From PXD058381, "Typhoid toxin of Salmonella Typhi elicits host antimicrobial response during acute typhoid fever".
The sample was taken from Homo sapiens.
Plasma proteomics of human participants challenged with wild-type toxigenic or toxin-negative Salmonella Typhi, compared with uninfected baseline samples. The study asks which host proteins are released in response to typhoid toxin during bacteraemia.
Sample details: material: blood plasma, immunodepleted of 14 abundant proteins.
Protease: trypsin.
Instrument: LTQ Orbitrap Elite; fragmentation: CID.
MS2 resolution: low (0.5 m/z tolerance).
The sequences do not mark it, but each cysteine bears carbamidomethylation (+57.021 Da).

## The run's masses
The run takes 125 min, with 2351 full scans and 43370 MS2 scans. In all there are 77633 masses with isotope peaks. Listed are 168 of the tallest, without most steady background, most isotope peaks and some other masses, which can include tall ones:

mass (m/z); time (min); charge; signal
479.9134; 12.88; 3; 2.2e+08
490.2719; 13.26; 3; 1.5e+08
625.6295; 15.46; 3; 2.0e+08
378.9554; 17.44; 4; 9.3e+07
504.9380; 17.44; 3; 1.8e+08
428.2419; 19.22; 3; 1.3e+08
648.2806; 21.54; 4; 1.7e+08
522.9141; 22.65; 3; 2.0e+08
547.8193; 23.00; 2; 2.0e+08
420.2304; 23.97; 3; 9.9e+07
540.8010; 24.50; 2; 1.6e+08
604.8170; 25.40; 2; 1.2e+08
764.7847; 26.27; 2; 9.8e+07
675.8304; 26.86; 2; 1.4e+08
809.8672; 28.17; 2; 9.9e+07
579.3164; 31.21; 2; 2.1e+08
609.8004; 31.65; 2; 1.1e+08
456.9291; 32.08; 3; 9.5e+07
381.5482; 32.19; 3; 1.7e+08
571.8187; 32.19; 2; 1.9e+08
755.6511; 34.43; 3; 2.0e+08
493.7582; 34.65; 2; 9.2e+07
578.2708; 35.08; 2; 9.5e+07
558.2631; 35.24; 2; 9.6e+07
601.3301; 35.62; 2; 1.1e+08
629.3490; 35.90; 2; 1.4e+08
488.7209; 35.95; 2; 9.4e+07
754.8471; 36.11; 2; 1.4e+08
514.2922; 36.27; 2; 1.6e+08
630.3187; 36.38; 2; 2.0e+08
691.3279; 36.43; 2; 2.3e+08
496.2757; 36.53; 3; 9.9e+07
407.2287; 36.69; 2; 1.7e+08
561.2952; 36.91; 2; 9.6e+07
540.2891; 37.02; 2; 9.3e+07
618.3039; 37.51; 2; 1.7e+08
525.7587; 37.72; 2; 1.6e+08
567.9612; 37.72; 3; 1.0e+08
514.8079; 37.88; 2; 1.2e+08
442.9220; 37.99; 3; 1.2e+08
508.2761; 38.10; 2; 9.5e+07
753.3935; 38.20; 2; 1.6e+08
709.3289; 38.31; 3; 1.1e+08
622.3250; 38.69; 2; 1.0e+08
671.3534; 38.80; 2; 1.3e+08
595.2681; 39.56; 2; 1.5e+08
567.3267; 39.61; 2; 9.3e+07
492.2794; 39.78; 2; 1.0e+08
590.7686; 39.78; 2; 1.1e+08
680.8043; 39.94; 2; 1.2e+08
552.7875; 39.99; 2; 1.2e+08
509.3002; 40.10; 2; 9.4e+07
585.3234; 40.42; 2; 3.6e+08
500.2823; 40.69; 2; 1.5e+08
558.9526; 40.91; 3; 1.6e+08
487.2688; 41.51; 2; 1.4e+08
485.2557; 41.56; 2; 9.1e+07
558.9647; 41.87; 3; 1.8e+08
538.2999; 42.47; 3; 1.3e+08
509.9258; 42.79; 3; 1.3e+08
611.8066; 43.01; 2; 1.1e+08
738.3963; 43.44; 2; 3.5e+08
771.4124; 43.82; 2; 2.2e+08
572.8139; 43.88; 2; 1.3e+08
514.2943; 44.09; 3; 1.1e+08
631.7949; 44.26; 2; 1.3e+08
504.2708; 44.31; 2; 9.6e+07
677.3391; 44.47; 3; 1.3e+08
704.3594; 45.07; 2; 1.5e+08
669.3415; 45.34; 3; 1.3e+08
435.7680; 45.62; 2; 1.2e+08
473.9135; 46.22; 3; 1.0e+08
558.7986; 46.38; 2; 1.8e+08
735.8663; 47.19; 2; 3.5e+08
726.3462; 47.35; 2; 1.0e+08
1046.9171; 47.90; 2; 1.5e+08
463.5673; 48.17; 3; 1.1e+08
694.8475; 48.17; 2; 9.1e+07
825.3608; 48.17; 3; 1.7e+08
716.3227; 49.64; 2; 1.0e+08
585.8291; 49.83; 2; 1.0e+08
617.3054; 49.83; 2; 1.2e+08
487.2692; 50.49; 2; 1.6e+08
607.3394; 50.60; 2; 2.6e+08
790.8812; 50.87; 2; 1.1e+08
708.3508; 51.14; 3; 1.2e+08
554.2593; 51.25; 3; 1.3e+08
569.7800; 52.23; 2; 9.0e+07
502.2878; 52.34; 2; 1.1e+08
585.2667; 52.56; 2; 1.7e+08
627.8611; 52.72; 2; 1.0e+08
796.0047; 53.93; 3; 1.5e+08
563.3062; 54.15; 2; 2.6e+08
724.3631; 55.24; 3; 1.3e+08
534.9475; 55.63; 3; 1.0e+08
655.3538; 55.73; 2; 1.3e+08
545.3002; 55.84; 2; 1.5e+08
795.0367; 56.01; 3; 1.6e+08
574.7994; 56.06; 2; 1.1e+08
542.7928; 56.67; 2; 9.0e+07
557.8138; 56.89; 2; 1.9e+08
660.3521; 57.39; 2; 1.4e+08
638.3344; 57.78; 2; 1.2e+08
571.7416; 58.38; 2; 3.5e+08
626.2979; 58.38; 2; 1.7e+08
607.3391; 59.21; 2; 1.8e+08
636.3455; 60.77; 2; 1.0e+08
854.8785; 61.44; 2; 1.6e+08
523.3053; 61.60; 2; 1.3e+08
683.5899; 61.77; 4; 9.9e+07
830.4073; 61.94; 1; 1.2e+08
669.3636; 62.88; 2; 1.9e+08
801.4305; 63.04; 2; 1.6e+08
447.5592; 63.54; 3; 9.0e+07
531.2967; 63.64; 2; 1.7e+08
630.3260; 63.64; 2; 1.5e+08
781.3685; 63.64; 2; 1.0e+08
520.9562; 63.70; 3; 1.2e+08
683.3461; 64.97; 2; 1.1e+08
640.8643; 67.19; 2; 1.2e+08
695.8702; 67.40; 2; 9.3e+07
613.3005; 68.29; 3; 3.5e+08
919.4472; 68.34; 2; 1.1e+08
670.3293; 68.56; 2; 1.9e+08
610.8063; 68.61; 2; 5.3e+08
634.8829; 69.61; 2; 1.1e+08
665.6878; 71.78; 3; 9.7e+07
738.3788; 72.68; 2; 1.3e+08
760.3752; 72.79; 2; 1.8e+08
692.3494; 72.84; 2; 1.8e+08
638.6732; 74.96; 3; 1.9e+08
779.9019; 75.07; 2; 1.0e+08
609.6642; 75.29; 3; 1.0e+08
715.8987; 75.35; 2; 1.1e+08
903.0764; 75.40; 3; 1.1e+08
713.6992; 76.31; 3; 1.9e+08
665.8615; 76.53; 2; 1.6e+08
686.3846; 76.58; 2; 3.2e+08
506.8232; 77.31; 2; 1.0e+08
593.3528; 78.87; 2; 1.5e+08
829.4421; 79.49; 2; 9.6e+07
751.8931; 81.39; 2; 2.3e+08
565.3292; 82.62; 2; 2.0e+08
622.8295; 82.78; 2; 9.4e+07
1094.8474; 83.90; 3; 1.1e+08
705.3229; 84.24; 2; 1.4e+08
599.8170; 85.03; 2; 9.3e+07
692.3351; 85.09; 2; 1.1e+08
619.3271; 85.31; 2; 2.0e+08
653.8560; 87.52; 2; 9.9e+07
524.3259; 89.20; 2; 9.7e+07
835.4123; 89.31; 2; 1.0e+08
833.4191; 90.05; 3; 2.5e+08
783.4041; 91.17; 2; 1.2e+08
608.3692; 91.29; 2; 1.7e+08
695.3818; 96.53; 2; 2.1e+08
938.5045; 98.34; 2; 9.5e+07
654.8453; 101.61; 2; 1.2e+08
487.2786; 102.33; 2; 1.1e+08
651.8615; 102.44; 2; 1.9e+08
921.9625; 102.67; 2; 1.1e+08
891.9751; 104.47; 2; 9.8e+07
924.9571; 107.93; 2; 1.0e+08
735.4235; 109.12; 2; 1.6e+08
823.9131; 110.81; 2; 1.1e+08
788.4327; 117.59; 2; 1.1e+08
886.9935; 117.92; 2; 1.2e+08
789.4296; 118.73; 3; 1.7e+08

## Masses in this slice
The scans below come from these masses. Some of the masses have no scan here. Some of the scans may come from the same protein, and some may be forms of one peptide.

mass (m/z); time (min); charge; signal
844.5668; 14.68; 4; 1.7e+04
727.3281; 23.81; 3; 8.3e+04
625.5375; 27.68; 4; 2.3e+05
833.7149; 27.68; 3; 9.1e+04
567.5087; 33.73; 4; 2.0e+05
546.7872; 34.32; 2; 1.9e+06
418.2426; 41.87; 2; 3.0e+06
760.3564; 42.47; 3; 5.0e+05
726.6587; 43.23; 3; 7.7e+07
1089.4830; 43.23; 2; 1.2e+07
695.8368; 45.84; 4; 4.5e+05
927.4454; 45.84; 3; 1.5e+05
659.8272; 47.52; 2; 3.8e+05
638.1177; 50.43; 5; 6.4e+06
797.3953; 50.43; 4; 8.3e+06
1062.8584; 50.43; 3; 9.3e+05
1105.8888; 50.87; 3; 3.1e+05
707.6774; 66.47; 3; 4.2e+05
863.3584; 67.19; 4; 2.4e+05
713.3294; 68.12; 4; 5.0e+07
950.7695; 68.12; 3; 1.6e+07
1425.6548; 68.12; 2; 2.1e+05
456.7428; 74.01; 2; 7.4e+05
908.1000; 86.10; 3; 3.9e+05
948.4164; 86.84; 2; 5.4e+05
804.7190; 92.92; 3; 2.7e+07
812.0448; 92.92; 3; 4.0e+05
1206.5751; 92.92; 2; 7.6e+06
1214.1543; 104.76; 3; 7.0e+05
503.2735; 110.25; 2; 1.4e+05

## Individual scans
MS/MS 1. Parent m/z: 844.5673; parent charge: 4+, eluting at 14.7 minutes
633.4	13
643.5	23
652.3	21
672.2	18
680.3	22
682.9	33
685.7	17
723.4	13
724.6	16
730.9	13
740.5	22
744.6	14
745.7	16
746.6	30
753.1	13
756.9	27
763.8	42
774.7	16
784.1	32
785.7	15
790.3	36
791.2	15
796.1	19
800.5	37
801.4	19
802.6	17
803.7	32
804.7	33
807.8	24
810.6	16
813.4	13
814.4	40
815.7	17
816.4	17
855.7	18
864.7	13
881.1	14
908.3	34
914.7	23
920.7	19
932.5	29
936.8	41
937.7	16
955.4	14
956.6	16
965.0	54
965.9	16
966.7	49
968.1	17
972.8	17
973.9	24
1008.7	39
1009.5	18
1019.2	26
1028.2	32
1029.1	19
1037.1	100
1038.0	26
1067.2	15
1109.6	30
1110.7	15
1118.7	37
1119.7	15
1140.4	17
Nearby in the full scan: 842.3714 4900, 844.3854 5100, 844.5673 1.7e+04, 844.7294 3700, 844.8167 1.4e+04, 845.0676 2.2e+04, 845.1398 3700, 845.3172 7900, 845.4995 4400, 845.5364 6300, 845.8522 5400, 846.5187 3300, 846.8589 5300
Ions assigned: 800.5 (y14 2+), 908.3 (y16 2+), 936.8 (y17 2+), 965.0 (y18 2+), 1008.7 (y19 2+), 1037.1 (y20 2+), 1118.7 (y21 2+), 955.4 (b9), 1140.4 (b11), 932.5 (b19 2+)
Candidate sequences:
1. TGSSQSSCCGQYGSGGSQSCSN[Deamidated]GQHEYGSCGR, probability 75%
2. TGSSQSSCCGQYGSGGSQSCSNGQ[Deamidated]HEYGSCGR, probability 5%
Same sequence; the site is what is uncertain.

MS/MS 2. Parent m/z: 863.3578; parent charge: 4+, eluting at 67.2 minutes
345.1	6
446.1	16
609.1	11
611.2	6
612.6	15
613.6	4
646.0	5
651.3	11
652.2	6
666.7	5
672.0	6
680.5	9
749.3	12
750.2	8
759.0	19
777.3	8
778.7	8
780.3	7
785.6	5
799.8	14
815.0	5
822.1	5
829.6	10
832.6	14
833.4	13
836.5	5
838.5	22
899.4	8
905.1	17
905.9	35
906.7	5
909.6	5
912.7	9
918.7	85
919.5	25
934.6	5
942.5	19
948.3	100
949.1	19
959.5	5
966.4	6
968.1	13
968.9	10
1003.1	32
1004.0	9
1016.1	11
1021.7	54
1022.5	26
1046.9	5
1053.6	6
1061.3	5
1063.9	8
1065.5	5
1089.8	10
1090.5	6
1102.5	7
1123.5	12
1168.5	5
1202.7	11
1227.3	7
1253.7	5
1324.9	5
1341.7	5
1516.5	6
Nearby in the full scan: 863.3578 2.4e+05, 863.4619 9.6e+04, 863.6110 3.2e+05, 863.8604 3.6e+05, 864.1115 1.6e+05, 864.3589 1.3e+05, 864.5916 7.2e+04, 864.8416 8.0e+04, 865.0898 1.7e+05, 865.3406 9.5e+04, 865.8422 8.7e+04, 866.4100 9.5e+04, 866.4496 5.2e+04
Ions assigned: 749.3 (y6), 959.5 (y8), 651.3 (y10 2+), 838.5 (y14 2+), 918.7 (y15 2+), 612.6 (y15 3+), 968.1 (y16 2+), 1061.3 (y18 2+), 1089.8 (y19 2+), 905.1 (y23 3+), 948.3 (y24 3+), 1021.7 (y26 3+), 446.1 (b4), 609.1 (b5), 1516.5 (b13), 759.0 (b13 2+), 1046.9 (b18 2+), 1168.5 (b20 2+), 1341.7 (y11-NH3), 829.6 (y14-H2O 2+)
Candidate sequences:
1. CN[Ammonia-loss]MGYEYSERGDAVCTESGWRPLPSCEEK, probability 80%

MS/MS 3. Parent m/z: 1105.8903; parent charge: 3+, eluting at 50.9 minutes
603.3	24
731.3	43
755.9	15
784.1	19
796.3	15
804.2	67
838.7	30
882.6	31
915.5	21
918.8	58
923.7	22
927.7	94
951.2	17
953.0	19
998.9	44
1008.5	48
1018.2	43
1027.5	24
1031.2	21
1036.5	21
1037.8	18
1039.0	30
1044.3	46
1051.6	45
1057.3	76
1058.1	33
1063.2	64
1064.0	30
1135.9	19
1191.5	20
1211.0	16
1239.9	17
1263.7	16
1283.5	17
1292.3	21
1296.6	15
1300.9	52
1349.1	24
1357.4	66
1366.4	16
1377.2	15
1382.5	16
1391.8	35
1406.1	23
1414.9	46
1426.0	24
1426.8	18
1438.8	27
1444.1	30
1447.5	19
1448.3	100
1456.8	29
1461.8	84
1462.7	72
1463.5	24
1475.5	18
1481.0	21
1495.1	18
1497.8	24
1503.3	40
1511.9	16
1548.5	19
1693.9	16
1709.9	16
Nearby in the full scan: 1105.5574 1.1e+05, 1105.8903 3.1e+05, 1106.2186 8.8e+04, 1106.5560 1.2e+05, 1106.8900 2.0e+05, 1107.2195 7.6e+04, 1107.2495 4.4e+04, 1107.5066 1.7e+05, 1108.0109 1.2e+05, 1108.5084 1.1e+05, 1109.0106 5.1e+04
Ions assigned: 915.5 (y8), 1263.7 (y11), 1461.8 (y13), 1447.5 (y25 2+), 1063.2 (y28 3+), 1036.5 (b9), 1135.9 (b10), 804.2 (b14 2+), 1693.9 (b15), 1300.9 (b23 2+), 1357.4 (b24 2+), 838.7 (b7 or b15-H2O 2+), 927.7 (b16 2+ or y24 3+), 1462.7 (y13 iso1)
Candidate sequences:
1. KGHVLFRPTVSQQQSCPTCSTSLLNGHFK via the M+1 peak, probability 80%

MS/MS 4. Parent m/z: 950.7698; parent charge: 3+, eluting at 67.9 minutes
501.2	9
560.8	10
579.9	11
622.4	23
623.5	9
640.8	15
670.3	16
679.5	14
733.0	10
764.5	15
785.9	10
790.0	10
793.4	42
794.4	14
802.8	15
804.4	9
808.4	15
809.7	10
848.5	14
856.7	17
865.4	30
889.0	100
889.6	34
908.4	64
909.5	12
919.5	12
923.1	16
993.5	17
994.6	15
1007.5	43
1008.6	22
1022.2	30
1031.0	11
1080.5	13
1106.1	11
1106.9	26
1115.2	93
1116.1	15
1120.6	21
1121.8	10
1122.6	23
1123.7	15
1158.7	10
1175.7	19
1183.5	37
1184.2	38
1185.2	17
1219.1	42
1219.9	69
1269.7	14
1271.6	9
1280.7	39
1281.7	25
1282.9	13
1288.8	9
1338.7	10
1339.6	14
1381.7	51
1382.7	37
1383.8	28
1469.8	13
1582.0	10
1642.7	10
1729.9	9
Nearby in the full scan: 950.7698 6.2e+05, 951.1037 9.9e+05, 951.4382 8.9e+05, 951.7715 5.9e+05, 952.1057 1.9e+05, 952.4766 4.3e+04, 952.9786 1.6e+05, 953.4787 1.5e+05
Ions assigned: 793.4 (y6), 908.4 (y7), 1007.5 (y8), 1120.6 (y9), 1280.7 (y10), 1381.7 (y11), 1022.2 (y17 2+), 1115.2 (y19 2+), 1183.5 (y20 2+), 1219.1 (y21 2+), 889.0 (y23 3+), 622.4 (b6), 808.4 (b8), 865.4 (b9), 1122.6 (b11), 1269.7 (b12), 1469.8 (b14), 785.9 (b15 2+), 1158.7 (b21 2+), 1288.8 (b23 2+), 1106.1 (y19-H2O 2+), 848.5 (b9-NH3), 1338.7 (b13-H2O), 1339.6 (b13-NH3), 993.5 (b10 or y16 2+), 623.5 (b6 iso1), 794.4 (y6 iso1), 909.5 (y7 iso1), 1008.6 (y8 iso1), 1121.8 (y9 iso1), 1123.7 (b11 iso1), 1281.7 (y10 iso1), 1382.7 (y11 iso1)
Candidate sequences:
1. ADVQAHGEGQEFSITCLVDEEEMKK, probability 99%

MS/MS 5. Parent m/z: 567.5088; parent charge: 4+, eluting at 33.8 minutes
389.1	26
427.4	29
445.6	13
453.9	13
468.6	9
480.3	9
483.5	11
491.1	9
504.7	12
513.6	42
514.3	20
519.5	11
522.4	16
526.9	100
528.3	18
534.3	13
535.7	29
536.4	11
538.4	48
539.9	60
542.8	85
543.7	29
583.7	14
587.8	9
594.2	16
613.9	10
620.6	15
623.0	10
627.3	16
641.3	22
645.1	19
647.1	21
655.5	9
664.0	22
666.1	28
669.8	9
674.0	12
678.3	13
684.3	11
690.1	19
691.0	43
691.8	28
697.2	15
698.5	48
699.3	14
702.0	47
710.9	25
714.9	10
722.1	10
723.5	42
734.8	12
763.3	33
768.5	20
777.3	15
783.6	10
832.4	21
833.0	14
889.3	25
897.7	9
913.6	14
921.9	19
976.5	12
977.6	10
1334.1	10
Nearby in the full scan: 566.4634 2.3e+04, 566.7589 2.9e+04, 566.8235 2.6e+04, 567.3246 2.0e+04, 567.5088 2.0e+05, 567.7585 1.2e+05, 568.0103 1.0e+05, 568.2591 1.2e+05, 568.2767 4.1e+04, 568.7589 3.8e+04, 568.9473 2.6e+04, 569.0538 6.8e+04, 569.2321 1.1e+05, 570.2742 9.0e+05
Ions assigned: 539.9 (y4), 889.3 (y6), 513.6 (y7 2+), 647.1 (y9 2+), 710.9 (y10 2+), 768.5 (y11 2+), 832.4 (y12 2+), 691.0 (y15 3+), 723.5 (y16 3+), 491.1 (b4), 690.1 (b11 2+), 698.5 (b16 3+)
Candidate sequences:
1. VPM[Oxidation]M[Oxidation]LQDQEHHWYLHDR, probability 99%

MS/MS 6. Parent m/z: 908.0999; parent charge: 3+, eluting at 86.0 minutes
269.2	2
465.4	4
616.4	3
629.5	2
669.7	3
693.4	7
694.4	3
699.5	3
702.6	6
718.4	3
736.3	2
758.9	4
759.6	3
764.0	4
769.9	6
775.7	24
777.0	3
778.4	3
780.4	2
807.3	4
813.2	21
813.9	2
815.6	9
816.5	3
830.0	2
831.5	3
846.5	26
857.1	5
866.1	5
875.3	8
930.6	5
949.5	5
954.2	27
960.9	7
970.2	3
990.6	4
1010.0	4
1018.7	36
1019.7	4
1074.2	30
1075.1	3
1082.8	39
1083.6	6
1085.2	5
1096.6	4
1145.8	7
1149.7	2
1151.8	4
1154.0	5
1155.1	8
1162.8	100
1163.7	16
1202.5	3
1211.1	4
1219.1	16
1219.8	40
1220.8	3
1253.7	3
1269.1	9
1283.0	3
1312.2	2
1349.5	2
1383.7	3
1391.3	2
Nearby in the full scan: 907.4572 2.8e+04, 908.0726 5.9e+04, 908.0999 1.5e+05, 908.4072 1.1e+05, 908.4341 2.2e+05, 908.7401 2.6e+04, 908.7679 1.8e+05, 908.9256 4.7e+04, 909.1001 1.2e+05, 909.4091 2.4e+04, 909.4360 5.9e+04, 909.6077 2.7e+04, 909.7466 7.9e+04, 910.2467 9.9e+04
Ions assigned: 718.4 (y6), 831.5 (y7), 702.6 (y12 2+), 758.9 (y13 2+), 815.6 (y14 2+), 954.2 (y16 2+), 1018.7 (y17 2+), 1082.8 (y18 2+), 1162.8 (y19 2+), 775.7 (y19 3+), 1219.1 (y20 2+), 813.2 (y20 3+), 846.5 (y21 3+), 1312.2 (y22 2+), 930.6 (b8)
Candidate sequences:
1. VSVLCQENYLIQEGEEITCKD[Dehydrated]GR, probability 45%
2. VSVLCQENYLIQEGEEIT[Dehydrated]CKDGR, probability 25%
3. VSVLCQENYLIQEGEE[Dehydrated]ITCKDGR, probability 5%
Same sequence; the site is what is uncertain.

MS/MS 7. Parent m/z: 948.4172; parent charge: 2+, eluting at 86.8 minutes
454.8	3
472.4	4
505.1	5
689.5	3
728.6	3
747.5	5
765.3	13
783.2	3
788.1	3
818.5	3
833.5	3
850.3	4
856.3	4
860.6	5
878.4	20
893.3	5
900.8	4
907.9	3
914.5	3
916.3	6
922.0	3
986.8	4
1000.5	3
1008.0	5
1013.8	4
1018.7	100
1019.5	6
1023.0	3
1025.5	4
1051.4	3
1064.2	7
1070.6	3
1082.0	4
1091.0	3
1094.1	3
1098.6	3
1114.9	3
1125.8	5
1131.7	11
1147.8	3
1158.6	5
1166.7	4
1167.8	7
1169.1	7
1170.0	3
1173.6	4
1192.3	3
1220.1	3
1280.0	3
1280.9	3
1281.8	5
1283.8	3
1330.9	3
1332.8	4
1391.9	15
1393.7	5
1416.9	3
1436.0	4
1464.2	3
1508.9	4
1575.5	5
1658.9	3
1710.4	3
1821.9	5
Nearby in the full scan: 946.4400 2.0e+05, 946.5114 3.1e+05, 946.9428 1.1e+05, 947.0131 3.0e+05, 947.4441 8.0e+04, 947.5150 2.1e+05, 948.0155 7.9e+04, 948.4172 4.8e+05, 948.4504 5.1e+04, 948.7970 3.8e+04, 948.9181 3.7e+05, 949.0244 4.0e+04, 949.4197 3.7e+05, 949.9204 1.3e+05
Ions assigned: 472.4 (y4), 1018.7 (y9), 1131.7 (y10), 1391.9 (y12), 505.1 (b4), 765.3 (b6), 878.4 (b7), 1000.5 (y9-H2O), 747.5 (b6-H2O), 850.3 (a7), 1019.5 (y9 iso1)
Candidate sequences:
1. [Formyl]-SCDNPYIPNGDYSPLR, probability 40%

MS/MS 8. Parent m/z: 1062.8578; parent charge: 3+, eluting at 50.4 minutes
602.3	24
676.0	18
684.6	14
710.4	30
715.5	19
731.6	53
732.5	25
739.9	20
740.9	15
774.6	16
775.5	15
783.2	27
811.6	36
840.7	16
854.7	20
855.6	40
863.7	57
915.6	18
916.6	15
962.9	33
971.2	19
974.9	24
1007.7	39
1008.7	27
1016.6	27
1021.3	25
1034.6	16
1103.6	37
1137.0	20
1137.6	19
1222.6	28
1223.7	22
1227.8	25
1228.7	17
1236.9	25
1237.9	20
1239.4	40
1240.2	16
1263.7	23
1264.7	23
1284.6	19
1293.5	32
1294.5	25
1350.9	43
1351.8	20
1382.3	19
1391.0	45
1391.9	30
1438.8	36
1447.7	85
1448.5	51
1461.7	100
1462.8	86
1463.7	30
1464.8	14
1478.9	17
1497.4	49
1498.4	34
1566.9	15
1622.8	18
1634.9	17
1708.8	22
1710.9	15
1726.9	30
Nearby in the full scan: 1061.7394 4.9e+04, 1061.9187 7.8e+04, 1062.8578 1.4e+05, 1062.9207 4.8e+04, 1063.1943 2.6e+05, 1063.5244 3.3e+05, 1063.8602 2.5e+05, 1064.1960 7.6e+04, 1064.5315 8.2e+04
Ions assigned: 602.3 (y5), 715.5 (y6), 915.6 (y8), 1016.6 (y9), 1103.6 (y10), 1263.7 (y11), 1461.7 (y13), 731.6 (y13 2+), 811.6 (y14 2+), 1708.8 (y15), 1239.4 (y22 2+), 1391.0 (y24 2+), 710.4 (b6), 1007.7 (b9), 1222.6 (b11), 676.0 (b12 2+), 1478.9 (b13), 739.9 (b13 2+), 863.7 (b15 2+), 962.9 (b17 2+), 1137.0 (b20 2+), 1236.9 (b22 2+), 1293.5 (b23 2+), 774.6 (b14-H2O 2+), 1227.8 (b22-H2O 2+), 1447.7 (y25 2+ or b26 2+), 1008.7 (b9 iso1), 1223.7 (b11 iso1), 1462.8 (y13 iso1)
Candidate sequences:
1. GHVLFRPTVSQQQSCPTCSTSLLNGHFK, probability 99%

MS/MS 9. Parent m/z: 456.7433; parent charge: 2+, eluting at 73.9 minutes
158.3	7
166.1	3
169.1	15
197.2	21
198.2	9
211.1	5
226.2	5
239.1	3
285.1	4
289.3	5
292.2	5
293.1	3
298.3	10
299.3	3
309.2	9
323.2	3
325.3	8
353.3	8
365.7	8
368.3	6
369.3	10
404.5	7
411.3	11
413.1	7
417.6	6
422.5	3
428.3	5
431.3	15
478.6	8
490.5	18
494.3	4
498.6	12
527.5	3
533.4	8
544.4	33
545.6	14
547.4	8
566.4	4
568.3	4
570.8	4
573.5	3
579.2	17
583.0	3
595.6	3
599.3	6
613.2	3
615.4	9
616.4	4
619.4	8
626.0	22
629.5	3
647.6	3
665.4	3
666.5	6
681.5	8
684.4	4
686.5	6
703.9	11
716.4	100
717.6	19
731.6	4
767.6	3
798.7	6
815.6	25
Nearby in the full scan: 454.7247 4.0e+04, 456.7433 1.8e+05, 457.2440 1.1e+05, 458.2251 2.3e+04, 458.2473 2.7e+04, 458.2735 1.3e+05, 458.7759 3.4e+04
Ions assigned: 544.4 (y5), 615.4 (y6), 716.4 (y7), 815.6 (y8), 197.2 (b2), 298.3 (b3), 369.3 (b4), 169.1 (a2), 681.5 (a7), 616.4 (y6 iso1), 717.6 (y7 iso1)
Candidate sequences:
1. PVTAPENGK, probability 98%

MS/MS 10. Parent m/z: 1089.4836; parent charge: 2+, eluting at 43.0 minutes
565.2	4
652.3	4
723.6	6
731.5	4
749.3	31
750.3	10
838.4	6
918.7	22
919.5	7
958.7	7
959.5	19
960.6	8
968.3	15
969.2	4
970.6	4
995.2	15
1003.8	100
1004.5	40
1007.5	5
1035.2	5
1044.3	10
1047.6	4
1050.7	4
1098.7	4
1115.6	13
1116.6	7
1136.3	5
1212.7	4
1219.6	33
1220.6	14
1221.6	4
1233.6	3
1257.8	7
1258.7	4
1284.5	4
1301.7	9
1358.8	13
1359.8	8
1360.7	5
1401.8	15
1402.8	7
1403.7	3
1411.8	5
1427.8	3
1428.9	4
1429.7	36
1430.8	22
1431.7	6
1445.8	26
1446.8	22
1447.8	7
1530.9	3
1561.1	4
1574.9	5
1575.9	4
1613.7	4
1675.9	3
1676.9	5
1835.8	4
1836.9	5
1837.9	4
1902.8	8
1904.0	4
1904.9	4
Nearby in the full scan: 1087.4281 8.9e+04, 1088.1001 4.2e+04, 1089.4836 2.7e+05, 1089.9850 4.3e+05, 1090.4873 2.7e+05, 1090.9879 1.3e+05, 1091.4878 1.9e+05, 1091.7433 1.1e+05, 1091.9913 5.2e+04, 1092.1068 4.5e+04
Ions assigned: 565.2 (y4), 652.3 (y5), 749.3 (y6), 959.5 (y8), 1115.6 (y9), 1301.7 (y10), 1358.8 (y11), 1445.8 (y12), 723.6 (y12 2+), 1574.9 (y13), 1675.9 (y14), 838.4 (y14 2+), 1835.8 (y15), 918.7 (y15 2+), 968.3 (y16 2+), 1003.8 (y17 2+), 1219.6 (b11), 1429.7 (b13), 1613.7 (b15), 1902.8 (b17), 1098.7 (y9-NH3), 1427.8 (y12-H2O), 1411.8 (b13-H2O), 1401.8 (a13), 750.3 (y6 iso1), 960.6 (y8 iso1), 1116.6 (y9 iso1), 1220.6 (b11 iso1), 1359.8 (y11 iso1), 1430.8 (b13 iso1), 1446.8 (y12 iso1), 1575.9 (y13 iso1), 1836.9 (y15 iso1)
Candidate sequences:
1. GDAVCTESGWRPLPSCEEK, probability 99%

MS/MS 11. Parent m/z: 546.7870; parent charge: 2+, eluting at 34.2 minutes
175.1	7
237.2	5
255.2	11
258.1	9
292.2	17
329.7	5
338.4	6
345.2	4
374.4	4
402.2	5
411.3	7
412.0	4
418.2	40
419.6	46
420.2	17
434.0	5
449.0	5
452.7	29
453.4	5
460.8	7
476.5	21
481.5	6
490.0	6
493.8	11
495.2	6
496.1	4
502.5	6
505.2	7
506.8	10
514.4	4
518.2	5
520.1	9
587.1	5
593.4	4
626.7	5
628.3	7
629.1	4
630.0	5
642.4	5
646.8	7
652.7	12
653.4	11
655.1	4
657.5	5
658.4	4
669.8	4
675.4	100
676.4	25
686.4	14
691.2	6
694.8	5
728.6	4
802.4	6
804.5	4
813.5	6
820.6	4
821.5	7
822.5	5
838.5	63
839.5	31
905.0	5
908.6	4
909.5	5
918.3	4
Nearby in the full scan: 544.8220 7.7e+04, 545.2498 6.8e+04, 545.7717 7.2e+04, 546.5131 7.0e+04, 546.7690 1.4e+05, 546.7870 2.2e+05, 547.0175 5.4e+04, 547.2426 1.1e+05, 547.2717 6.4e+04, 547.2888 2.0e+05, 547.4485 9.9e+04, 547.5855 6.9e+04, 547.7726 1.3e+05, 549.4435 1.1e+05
Ions assigned: 175.1 (y1), 675.4 (y5), 838.5 (y6), 419.6 (y6 2+), 476.5 (y7 2+), 255.2 (b2), 237.2 (b2-H2O), 418.2 (y3 or b3), 676.4 (y5 iso1), 839.5 (y6 iso1)
Candidate sequences:
1. [Formyl]-IIYKENER, probability 75%

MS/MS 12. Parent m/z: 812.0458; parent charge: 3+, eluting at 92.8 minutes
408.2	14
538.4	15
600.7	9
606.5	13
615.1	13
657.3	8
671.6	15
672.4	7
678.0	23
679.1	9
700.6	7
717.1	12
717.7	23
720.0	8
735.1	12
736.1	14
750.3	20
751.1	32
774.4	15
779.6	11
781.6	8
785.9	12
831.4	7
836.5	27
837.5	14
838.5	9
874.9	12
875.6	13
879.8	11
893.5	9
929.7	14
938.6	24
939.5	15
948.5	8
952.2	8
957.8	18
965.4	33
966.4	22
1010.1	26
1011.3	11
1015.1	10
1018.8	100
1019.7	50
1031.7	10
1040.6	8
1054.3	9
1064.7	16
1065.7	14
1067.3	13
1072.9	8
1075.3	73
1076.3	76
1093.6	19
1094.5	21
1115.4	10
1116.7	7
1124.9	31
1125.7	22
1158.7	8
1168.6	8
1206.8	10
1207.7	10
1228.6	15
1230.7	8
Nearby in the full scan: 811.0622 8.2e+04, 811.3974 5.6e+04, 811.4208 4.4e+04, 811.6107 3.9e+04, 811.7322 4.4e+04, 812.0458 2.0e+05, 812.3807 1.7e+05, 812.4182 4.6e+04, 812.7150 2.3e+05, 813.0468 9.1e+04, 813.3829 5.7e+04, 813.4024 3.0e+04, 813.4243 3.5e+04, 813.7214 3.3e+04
Ions assigned: 408.2 (y3), 836.5 (y7), 1115.4 (y9), 1228.6 (y10), 615.1 (y10 2+), 671.6 (y11 2+), 938.6 (y15 2+), 1018.8 (y16 2+), 1075.3 (y17 2+), 1124.9 (y18 2+), 1093.6 (b9), 1206.8 (b10), 957.8 (b16 2+), 1064.7 (b18 2+), 837.5 (y7 iso1), 1207.7 (b10 iso1)
Candidate sequences:
1. VSVLCQENYLIQEGEEITCK with a sodium ion in place of a proton (+21.982 Da) (unlocalised), probability 90%

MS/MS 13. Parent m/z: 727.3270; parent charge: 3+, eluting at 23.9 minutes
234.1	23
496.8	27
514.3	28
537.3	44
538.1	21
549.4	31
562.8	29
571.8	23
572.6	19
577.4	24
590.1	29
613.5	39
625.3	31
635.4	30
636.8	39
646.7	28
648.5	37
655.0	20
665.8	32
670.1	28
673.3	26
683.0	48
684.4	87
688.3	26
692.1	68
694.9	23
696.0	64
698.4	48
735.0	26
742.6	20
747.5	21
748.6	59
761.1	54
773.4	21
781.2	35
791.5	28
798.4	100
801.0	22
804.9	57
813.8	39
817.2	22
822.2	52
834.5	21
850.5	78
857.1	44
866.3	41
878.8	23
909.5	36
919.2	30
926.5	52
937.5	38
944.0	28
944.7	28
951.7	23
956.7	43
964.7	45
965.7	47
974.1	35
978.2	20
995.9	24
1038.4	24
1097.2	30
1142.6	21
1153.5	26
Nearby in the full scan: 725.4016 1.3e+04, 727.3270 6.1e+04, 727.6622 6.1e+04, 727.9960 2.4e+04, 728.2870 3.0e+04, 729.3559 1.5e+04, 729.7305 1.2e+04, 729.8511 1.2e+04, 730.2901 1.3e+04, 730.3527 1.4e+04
Ions assigned: 234.1 (y2), 537.3 (y5), 684.4 (y6), 798.4 (y7), 926.5 (y8), 514.3 (y9 2+), 1142.6 (y10), 571.8 (y10 2+), 665.8 (y12 2+), 773.4 (y14 2+), 635.4 (b5), 850.5 (b7), 937.5 (b8), 1038.4 (b9), 1153.5 (b10), 577.4 (b10 2+), 692.1 (b12 2+), 866.3 (b15 2+), 909.5 (b16 2+), 974.1 (b17 2+), 562.8 (y10-H2O 2+), 538.1 (y5 iso1)
Candidate sequences:
1. KVDYESQSTDTQNFSSESK, probability 99%

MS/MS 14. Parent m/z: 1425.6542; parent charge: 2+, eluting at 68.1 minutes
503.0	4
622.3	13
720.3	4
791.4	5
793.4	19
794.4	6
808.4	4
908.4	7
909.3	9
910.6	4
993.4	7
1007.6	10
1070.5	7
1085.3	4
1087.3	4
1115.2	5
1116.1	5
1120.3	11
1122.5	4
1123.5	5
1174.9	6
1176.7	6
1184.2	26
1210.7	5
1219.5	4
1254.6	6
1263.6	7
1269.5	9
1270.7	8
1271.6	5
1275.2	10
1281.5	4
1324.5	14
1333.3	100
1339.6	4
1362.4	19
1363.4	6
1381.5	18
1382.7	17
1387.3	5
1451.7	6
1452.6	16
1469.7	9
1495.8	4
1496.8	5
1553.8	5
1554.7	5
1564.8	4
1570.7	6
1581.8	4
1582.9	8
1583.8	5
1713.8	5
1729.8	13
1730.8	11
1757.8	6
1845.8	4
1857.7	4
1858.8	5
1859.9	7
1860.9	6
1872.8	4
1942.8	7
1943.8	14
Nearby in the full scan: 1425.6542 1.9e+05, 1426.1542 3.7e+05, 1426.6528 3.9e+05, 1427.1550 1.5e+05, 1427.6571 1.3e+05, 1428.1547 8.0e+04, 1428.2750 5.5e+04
The same neutral mass as scan 4, at another charge and at about the same time. The peaks in common include scan 4's b8, b11, b12, b14, y6, y7, y8 and y19 2+.
Ions assigned: 793.4 (y6), 908.4 (y7), 1007.6 (y8), 1581.8 (y13), 1857.7 (y15), 1115.2 (y19 2+), 622.3 (b6), 808.4 (b8), 993.4 (b10), 1122.5 (b11), 1269.5 (b12), 1469.7 (b14), 1570.7 (b15), 1730.8 (b16), 1942.8 (b18), 1263.6 (y10-NH3), 1564.8 (y13-NH3), 1339.6 (b13-NH3), 1451.7 (b14-H2O), 1452.6 (b14-NH3), 1553.8 (b15-NH3), 1713.8 (b16-NH3), 1381.5 (y11 or y24-H2O 2+), 794.4 (y6 iso1), 1270.7 (b12 iso1), 1554.7 (b15-NH3 iso1), 1858.8 (y15 iso1)
Candidate sequences:
1. ADVQAHGEGQEFSITCLVDEEEMKK, probability 99%

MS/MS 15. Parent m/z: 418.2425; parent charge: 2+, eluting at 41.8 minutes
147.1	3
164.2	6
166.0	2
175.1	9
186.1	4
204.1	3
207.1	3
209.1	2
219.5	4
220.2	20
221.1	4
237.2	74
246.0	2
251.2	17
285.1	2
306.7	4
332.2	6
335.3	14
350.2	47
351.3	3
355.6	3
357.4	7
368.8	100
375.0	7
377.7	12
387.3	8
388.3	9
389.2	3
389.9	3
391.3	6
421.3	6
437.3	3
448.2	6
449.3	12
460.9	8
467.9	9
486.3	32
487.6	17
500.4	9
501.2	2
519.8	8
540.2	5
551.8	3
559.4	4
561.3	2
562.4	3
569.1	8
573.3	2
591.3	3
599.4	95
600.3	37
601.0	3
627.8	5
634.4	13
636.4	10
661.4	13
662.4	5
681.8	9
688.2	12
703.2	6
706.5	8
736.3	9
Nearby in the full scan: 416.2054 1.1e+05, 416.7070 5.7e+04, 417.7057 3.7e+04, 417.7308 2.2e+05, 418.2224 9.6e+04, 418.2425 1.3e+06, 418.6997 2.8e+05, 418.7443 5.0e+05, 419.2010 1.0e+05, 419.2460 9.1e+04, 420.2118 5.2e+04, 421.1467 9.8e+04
Ions assigned: 175.1 (y1), 387.3 (y3), 486.3 (y4), 599.4 (y5), 736.3 (y6), 368.8 (y6 2+), 237.2 (b2), 350.2 (b3), 449.3 (b4), 661.4 (b6), 332.2 (b3-H2O), 209.1 (a2), 351.3 (b3 iso1), 600.3 (y5 iso1), 662.4 (b6 iso1)
Candidate sequences:
1. VHLVPDR, probability 99%

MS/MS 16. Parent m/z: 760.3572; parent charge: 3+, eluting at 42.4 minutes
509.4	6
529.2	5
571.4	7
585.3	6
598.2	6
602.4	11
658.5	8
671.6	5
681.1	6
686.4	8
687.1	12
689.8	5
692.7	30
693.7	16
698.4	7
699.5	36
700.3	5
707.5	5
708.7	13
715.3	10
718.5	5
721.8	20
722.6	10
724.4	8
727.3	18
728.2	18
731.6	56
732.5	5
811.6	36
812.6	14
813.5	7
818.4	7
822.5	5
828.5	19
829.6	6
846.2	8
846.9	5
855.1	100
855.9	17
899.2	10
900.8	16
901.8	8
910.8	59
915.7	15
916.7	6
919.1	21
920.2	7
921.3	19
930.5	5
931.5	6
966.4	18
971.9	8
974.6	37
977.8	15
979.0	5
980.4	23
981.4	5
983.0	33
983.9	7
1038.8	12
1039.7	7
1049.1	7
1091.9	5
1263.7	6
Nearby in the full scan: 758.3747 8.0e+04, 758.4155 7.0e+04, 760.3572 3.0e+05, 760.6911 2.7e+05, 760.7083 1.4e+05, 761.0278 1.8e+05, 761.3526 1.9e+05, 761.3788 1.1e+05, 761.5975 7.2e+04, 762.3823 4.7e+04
Compared with scan 8, this peptide measures about 907.50 Da lighter. The peaks in common include scan 8's y5, y6, y8, y13 2+ and y14 2+. Moved by the same mass: scan 8's b13 to 571.4 (b5 here).
Ions assigned: 602.4 (y5), 715.3 (y6), 828.5 (y7), 915.7 (y8), 731.6 (y13 2+), 811.6 (y14 2+), 855.1 (y15 2+), 919.1 (y16 2+), 983.0 (y17 2+), 571.4 (b5), 658.5 (b6), 818.4 (b7), 829.6 (y7 iso1), 916.7 (y8 iso1)
Candidate sequences:
1. VSQQQSCPTCSTSLLNGHFK, probability 99%

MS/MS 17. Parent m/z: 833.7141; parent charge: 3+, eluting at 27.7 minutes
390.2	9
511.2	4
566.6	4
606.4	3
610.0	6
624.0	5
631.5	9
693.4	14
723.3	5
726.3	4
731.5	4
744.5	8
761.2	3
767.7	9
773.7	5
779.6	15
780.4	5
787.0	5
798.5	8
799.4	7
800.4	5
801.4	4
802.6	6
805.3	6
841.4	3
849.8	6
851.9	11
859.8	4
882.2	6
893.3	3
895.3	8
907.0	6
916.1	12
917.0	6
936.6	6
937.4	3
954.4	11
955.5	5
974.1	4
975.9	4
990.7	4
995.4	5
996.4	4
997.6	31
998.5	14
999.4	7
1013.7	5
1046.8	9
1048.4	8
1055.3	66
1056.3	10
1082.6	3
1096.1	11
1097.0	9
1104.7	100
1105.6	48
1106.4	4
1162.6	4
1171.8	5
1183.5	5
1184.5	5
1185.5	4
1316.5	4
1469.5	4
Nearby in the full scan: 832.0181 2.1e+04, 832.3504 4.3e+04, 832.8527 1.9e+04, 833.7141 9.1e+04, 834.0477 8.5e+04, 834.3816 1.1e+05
Ions assigned: 390.2 (y3), 606.4 (y5), 693.4 (y6), 954.4 (y8), 851.9 (y15 2+), 916.1 (y16 2+), 997.6 (y17 2+), 1104.7 (y19 2+), 779.6 (y20 3+), 798.5 (b6), 1316.5 (b11), 780.4 (b6-H2O), 995.4 (b8-H2O), 895.3 (b15-NH3 2+ or b15-H2O 2+), 1055.3 (y18 2+ or b18 2+), 955.5 (y8 iso1)
Candidate sequences:
1. YKVDYESQSTDTQNFSSESKR, probability 99%

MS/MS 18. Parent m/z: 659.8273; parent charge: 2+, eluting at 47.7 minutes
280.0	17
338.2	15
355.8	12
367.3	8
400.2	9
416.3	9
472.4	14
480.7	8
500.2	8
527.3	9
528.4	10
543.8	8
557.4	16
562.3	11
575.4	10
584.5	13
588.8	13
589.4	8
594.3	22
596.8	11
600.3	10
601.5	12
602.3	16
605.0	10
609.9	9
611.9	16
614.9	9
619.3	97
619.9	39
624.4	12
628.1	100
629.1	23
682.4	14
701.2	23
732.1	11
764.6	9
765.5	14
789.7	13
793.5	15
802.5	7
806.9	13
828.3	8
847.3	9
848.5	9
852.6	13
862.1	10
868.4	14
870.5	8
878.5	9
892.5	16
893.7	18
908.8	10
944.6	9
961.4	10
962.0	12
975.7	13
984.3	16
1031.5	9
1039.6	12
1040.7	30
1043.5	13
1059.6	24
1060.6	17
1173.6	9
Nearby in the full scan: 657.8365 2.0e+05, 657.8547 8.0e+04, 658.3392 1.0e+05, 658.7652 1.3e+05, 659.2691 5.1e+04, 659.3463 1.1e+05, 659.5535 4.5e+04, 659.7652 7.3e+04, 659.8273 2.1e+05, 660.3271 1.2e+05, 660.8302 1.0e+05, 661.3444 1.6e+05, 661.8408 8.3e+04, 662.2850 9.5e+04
Ions assigned: 472.4 (y4), 601.5 (y5), 764.6 (y6), 892.5 (y7), 1039.6 (y8), 588.8 (y9 2+), 280.0 (b2), 847.3 (b6), 480.7 (b7 2+), 1059.6 (b8), 701.2 (b5-NH3), 1060.6 (b8 iso1)
Candidate sequences:
1. [Formyl]-NHM[Oxidation]QYEIVIK, probability 35%

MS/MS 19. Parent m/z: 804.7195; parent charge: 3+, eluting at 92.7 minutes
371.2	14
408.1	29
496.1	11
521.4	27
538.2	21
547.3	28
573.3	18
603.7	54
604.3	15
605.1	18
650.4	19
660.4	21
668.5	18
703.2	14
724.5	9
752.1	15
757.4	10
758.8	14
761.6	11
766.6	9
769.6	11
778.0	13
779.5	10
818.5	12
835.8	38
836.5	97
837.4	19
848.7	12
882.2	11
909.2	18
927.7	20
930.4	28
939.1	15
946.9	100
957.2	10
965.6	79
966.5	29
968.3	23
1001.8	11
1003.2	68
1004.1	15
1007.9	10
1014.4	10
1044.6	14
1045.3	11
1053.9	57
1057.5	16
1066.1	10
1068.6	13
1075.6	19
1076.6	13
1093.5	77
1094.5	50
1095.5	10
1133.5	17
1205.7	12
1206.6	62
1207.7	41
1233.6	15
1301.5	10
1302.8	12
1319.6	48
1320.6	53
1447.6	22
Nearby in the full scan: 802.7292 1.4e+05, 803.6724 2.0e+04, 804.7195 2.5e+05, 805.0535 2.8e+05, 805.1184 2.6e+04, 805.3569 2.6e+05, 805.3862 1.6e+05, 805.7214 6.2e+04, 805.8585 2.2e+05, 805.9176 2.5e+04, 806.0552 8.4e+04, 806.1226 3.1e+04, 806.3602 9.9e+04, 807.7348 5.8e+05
Against scan 12, the neutral mass is about 21.98 Da lighter. Recurring here: scan 12's y3 and y7. Moved by the same mass, divided by the ion's charge: that scan's b16 2+ to 946.9, b18 2+ to 1053.9, y15 2+ to 927.7.
Ions assigned: 408.1 (y3), 521.4 (y4), 650.4 (y5), 836.5 (y7), 965.6 (y8), 927.7 (y15 2+), 930.4 (b8), 1447.6 (b12), 724.5 (b12 2+), 882.2 (b15 2+), 946.9 (b16 2+), 1003.2 (b17 2+), 1053.9 (b18 2+), 1133.5 (b19 2+), 1044.6 (b18-H2O 2+), 547.3 (y9 2+ or b9 2+), 603.7 (y10 2+ or b10 2+), 660.4 (y11 2+ or b11 2+), 1093.5 (y9 or b9), 1206.6 (y10 or b10), 1319.6 (y11 or b11), 837.4 (y7 iso1), 966.5 (y8 iso1)
Candidate sequences:
1. VSVLCQENYLIQEGEEITCK, probability 99%

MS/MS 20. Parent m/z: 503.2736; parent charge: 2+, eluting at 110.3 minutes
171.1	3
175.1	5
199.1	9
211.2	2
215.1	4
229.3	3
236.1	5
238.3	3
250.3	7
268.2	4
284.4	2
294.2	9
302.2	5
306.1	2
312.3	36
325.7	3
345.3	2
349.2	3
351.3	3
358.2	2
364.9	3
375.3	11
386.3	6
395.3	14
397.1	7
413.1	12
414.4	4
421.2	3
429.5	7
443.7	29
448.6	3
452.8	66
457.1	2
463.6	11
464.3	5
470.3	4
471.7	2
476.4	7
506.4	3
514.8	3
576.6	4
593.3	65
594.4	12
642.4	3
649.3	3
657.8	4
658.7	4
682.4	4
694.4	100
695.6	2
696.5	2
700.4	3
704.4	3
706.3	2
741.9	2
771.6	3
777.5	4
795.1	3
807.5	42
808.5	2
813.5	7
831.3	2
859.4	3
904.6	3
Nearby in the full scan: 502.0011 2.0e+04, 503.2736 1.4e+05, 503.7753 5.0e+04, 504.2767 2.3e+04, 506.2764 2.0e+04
Ions assigned: 175.1 (y1), 375.3 (y3), 593.3 (y5), 694.4 (y6), 807.5 (y7), 452.8 (y8 2+), 199.1 (b2), 312.3 (b3), 413.1 (b4), 358.2 (y3-NH3), 443.7 (y8-H2O 2+), 294.2 (b3-H2O), 395.3 (b4-H2O), 700.4 (b7-H2O), 813.5 (b8-H2O), 171.1 (a2), 594.4 (y5 iso1), 695.6 (y6 iso1), 808.5 (y7 iso1)
Candidate sequences:
1. TPLTSMSIR, probability 99%

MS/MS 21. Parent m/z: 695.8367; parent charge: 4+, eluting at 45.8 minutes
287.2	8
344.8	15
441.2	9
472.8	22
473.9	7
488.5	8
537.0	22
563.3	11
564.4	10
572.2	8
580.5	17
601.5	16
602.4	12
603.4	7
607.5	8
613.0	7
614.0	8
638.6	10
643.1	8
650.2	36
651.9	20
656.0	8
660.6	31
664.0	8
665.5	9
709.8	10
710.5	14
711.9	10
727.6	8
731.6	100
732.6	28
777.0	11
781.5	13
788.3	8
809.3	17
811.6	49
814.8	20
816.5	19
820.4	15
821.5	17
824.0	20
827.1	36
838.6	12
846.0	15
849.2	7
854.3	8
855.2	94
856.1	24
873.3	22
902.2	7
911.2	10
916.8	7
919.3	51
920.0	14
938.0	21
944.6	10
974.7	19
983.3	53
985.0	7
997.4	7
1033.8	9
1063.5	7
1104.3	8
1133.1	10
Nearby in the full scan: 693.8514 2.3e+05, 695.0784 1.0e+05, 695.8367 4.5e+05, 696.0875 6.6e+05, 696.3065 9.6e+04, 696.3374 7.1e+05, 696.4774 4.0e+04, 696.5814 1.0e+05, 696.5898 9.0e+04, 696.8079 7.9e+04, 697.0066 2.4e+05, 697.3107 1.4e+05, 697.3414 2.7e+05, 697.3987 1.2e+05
Compared with scan 8, this peptide measures about 406.23 Da lighter. The peaks in common include that scan's y13 2+ and y14 2+. Shifted by that mass, divided by the ion's charge: scan 8's b9 to 601.5 (b5 here), b11 to 816.5 (b7 here), b12 2+ to 472.8 (b8 2+ here), b13 2+ to 537.0 (b9 2+ here), b15 2+ to 660.6 (b11 2+ here).
Ions assigned: 488.5 (y4), 731.6 (y13 2+), 811.6 (y14 2+), 855.2 (y15 2+), 919.3 (y16 2+), 613.0 (y16 3+), 983.3 (y17 2+), 656.0 (y17 3+), 727.6 (y19 3+), 601.5 (b5), 344.8 (b6 2+), 816.5 (b7), 944.6 (b8), 472.8 (b8 2+), 537.0 (b9 2+), 580.5 (b10 2+), 660.6 (b11 2+), 1033.8 (b18 2+), 287.2 (b2-NH3)
Candidate sequences:
1. FRPTVSQQQSCPTCSTSLLNGHFK, probability 90%

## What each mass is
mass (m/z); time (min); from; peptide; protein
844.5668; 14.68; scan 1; TGSSQSSCCGQYGSGGSQSCSN[Deamidated]GQHEYGSCGR (site uncertain); FLG2, a contaminant
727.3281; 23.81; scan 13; KVDYESQSTDTQNFSSESK; IGFBP3
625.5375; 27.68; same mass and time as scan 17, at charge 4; YKVDYESQSTDTQNFSSESKR; IGFBP3
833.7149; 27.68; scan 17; YKVDYESQSTDTQNFSSESKR; IGFBP3
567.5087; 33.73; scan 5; VPM[Oxidation]M[Oxidation]LQDQEHHWYLHDR; SERPINA4
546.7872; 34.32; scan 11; [Formyl]-IIYKENER (uncertain); CFH, if the peptide is right
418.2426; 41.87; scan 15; VHLVPDR; CFH
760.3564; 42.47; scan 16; VSQQQSCPTCSTSLLNGHFK; ITIH1
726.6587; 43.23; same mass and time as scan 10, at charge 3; GDAVCTESGWRPLPSCEEK; CFH
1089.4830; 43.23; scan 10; GDAVCTESGWRPLPSCEEK; CFH
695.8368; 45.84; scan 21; FRPTVSQQQSCPTCSTSLLNGHFK; ITIH1
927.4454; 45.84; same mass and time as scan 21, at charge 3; FRPTVSQQQSCPTCSTSLLNGHFK; ITIH1
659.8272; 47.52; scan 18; [Formyl]-NHM[Oxidation]QYEIVIK (only a guess); ITIH1, if the peptide is right
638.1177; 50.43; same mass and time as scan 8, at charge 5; GHVLFRPTVSQQQSCPTCSTSLLNGHFK; ITIH1
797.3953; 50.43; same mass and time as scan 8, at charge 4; GHVLFRPTVSQQQSCPTCSTSLLNGHFK; ITIH1
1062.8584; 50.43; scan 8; GHVLFRPTVSQQQSCPTCSTSLLNGHFK; ITIH1
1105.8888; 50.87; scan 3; KGHVLFRPTVSQQQSCPTCSTSLLNGHFK via the M+1 peak (uncertain); ITIH1, if the peptide is right
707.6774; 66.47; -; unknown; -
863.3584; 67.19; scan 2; CN[Ammonia-loss]MGYEYSERGDAVCTESGWRPLPSCEEK (uncertain); CFH, if the peptide is right
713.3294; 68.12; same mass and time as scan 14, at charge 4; ADVQAHGEGQEFSITCLVDEEEMKK; ITIH1
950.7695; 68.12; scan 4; ADVQAHGEGQEFSITCLVDEEEMKK; ITIH1
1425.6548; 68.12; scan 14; ADVQAHGEGQEFSITCLVDEEEMKK; ITIH1
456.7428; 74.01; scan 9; PVTAPENGK; CFH
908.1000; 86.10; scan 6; VSVLCQENYLIQEGEEITCKD[Dehydrated]GR (only a guess); CFH, if the peptide is right
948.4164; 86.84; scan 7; [Formyl]-SCDNPYIPNGDYSPLR (only a guess); CFH, if the peptide is right
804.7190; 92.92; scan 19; VSVLCQENYLIQEGEEITCK; CFH
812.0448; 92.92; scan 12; VSVLCQENYLIQEGEEITCK plus a sodium ion in place of a proton (+21.982 Da), site not determined; CFH
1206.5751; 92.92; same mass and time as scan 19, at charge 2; VSVLCQENYLIQEGEEITCK; CFH
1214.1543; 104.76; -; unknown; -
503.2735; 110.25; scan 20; TPLTSMSIR; ITIH1

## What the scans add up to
- Scans 4, 8, 14, 16, 20 and 21: 5 peptides of Inter-alpha-trypsin inhibitor heavy chain H1 (ITIH1, P19827). These scans cover residues 230-257, 525-549 and 604-612 of its 911 residues. Scans 3 and 18 may belong here too.
- Scans 9, 10, 12, 15 and 19: 4 peptides of Complement factor H (CFH, P08603). These scans cover residues 148-156, 247-265, 576-582 and 835-854 of its 1231 residues. Scans 2, 6, 7 and 11 may belong here too.
- Scans 13 and 17: 2 peptides of Insulin-like growth factor-binding protein 3 (IGFBP3, P17936). These scans cover residues 186-206 of its 291 residues.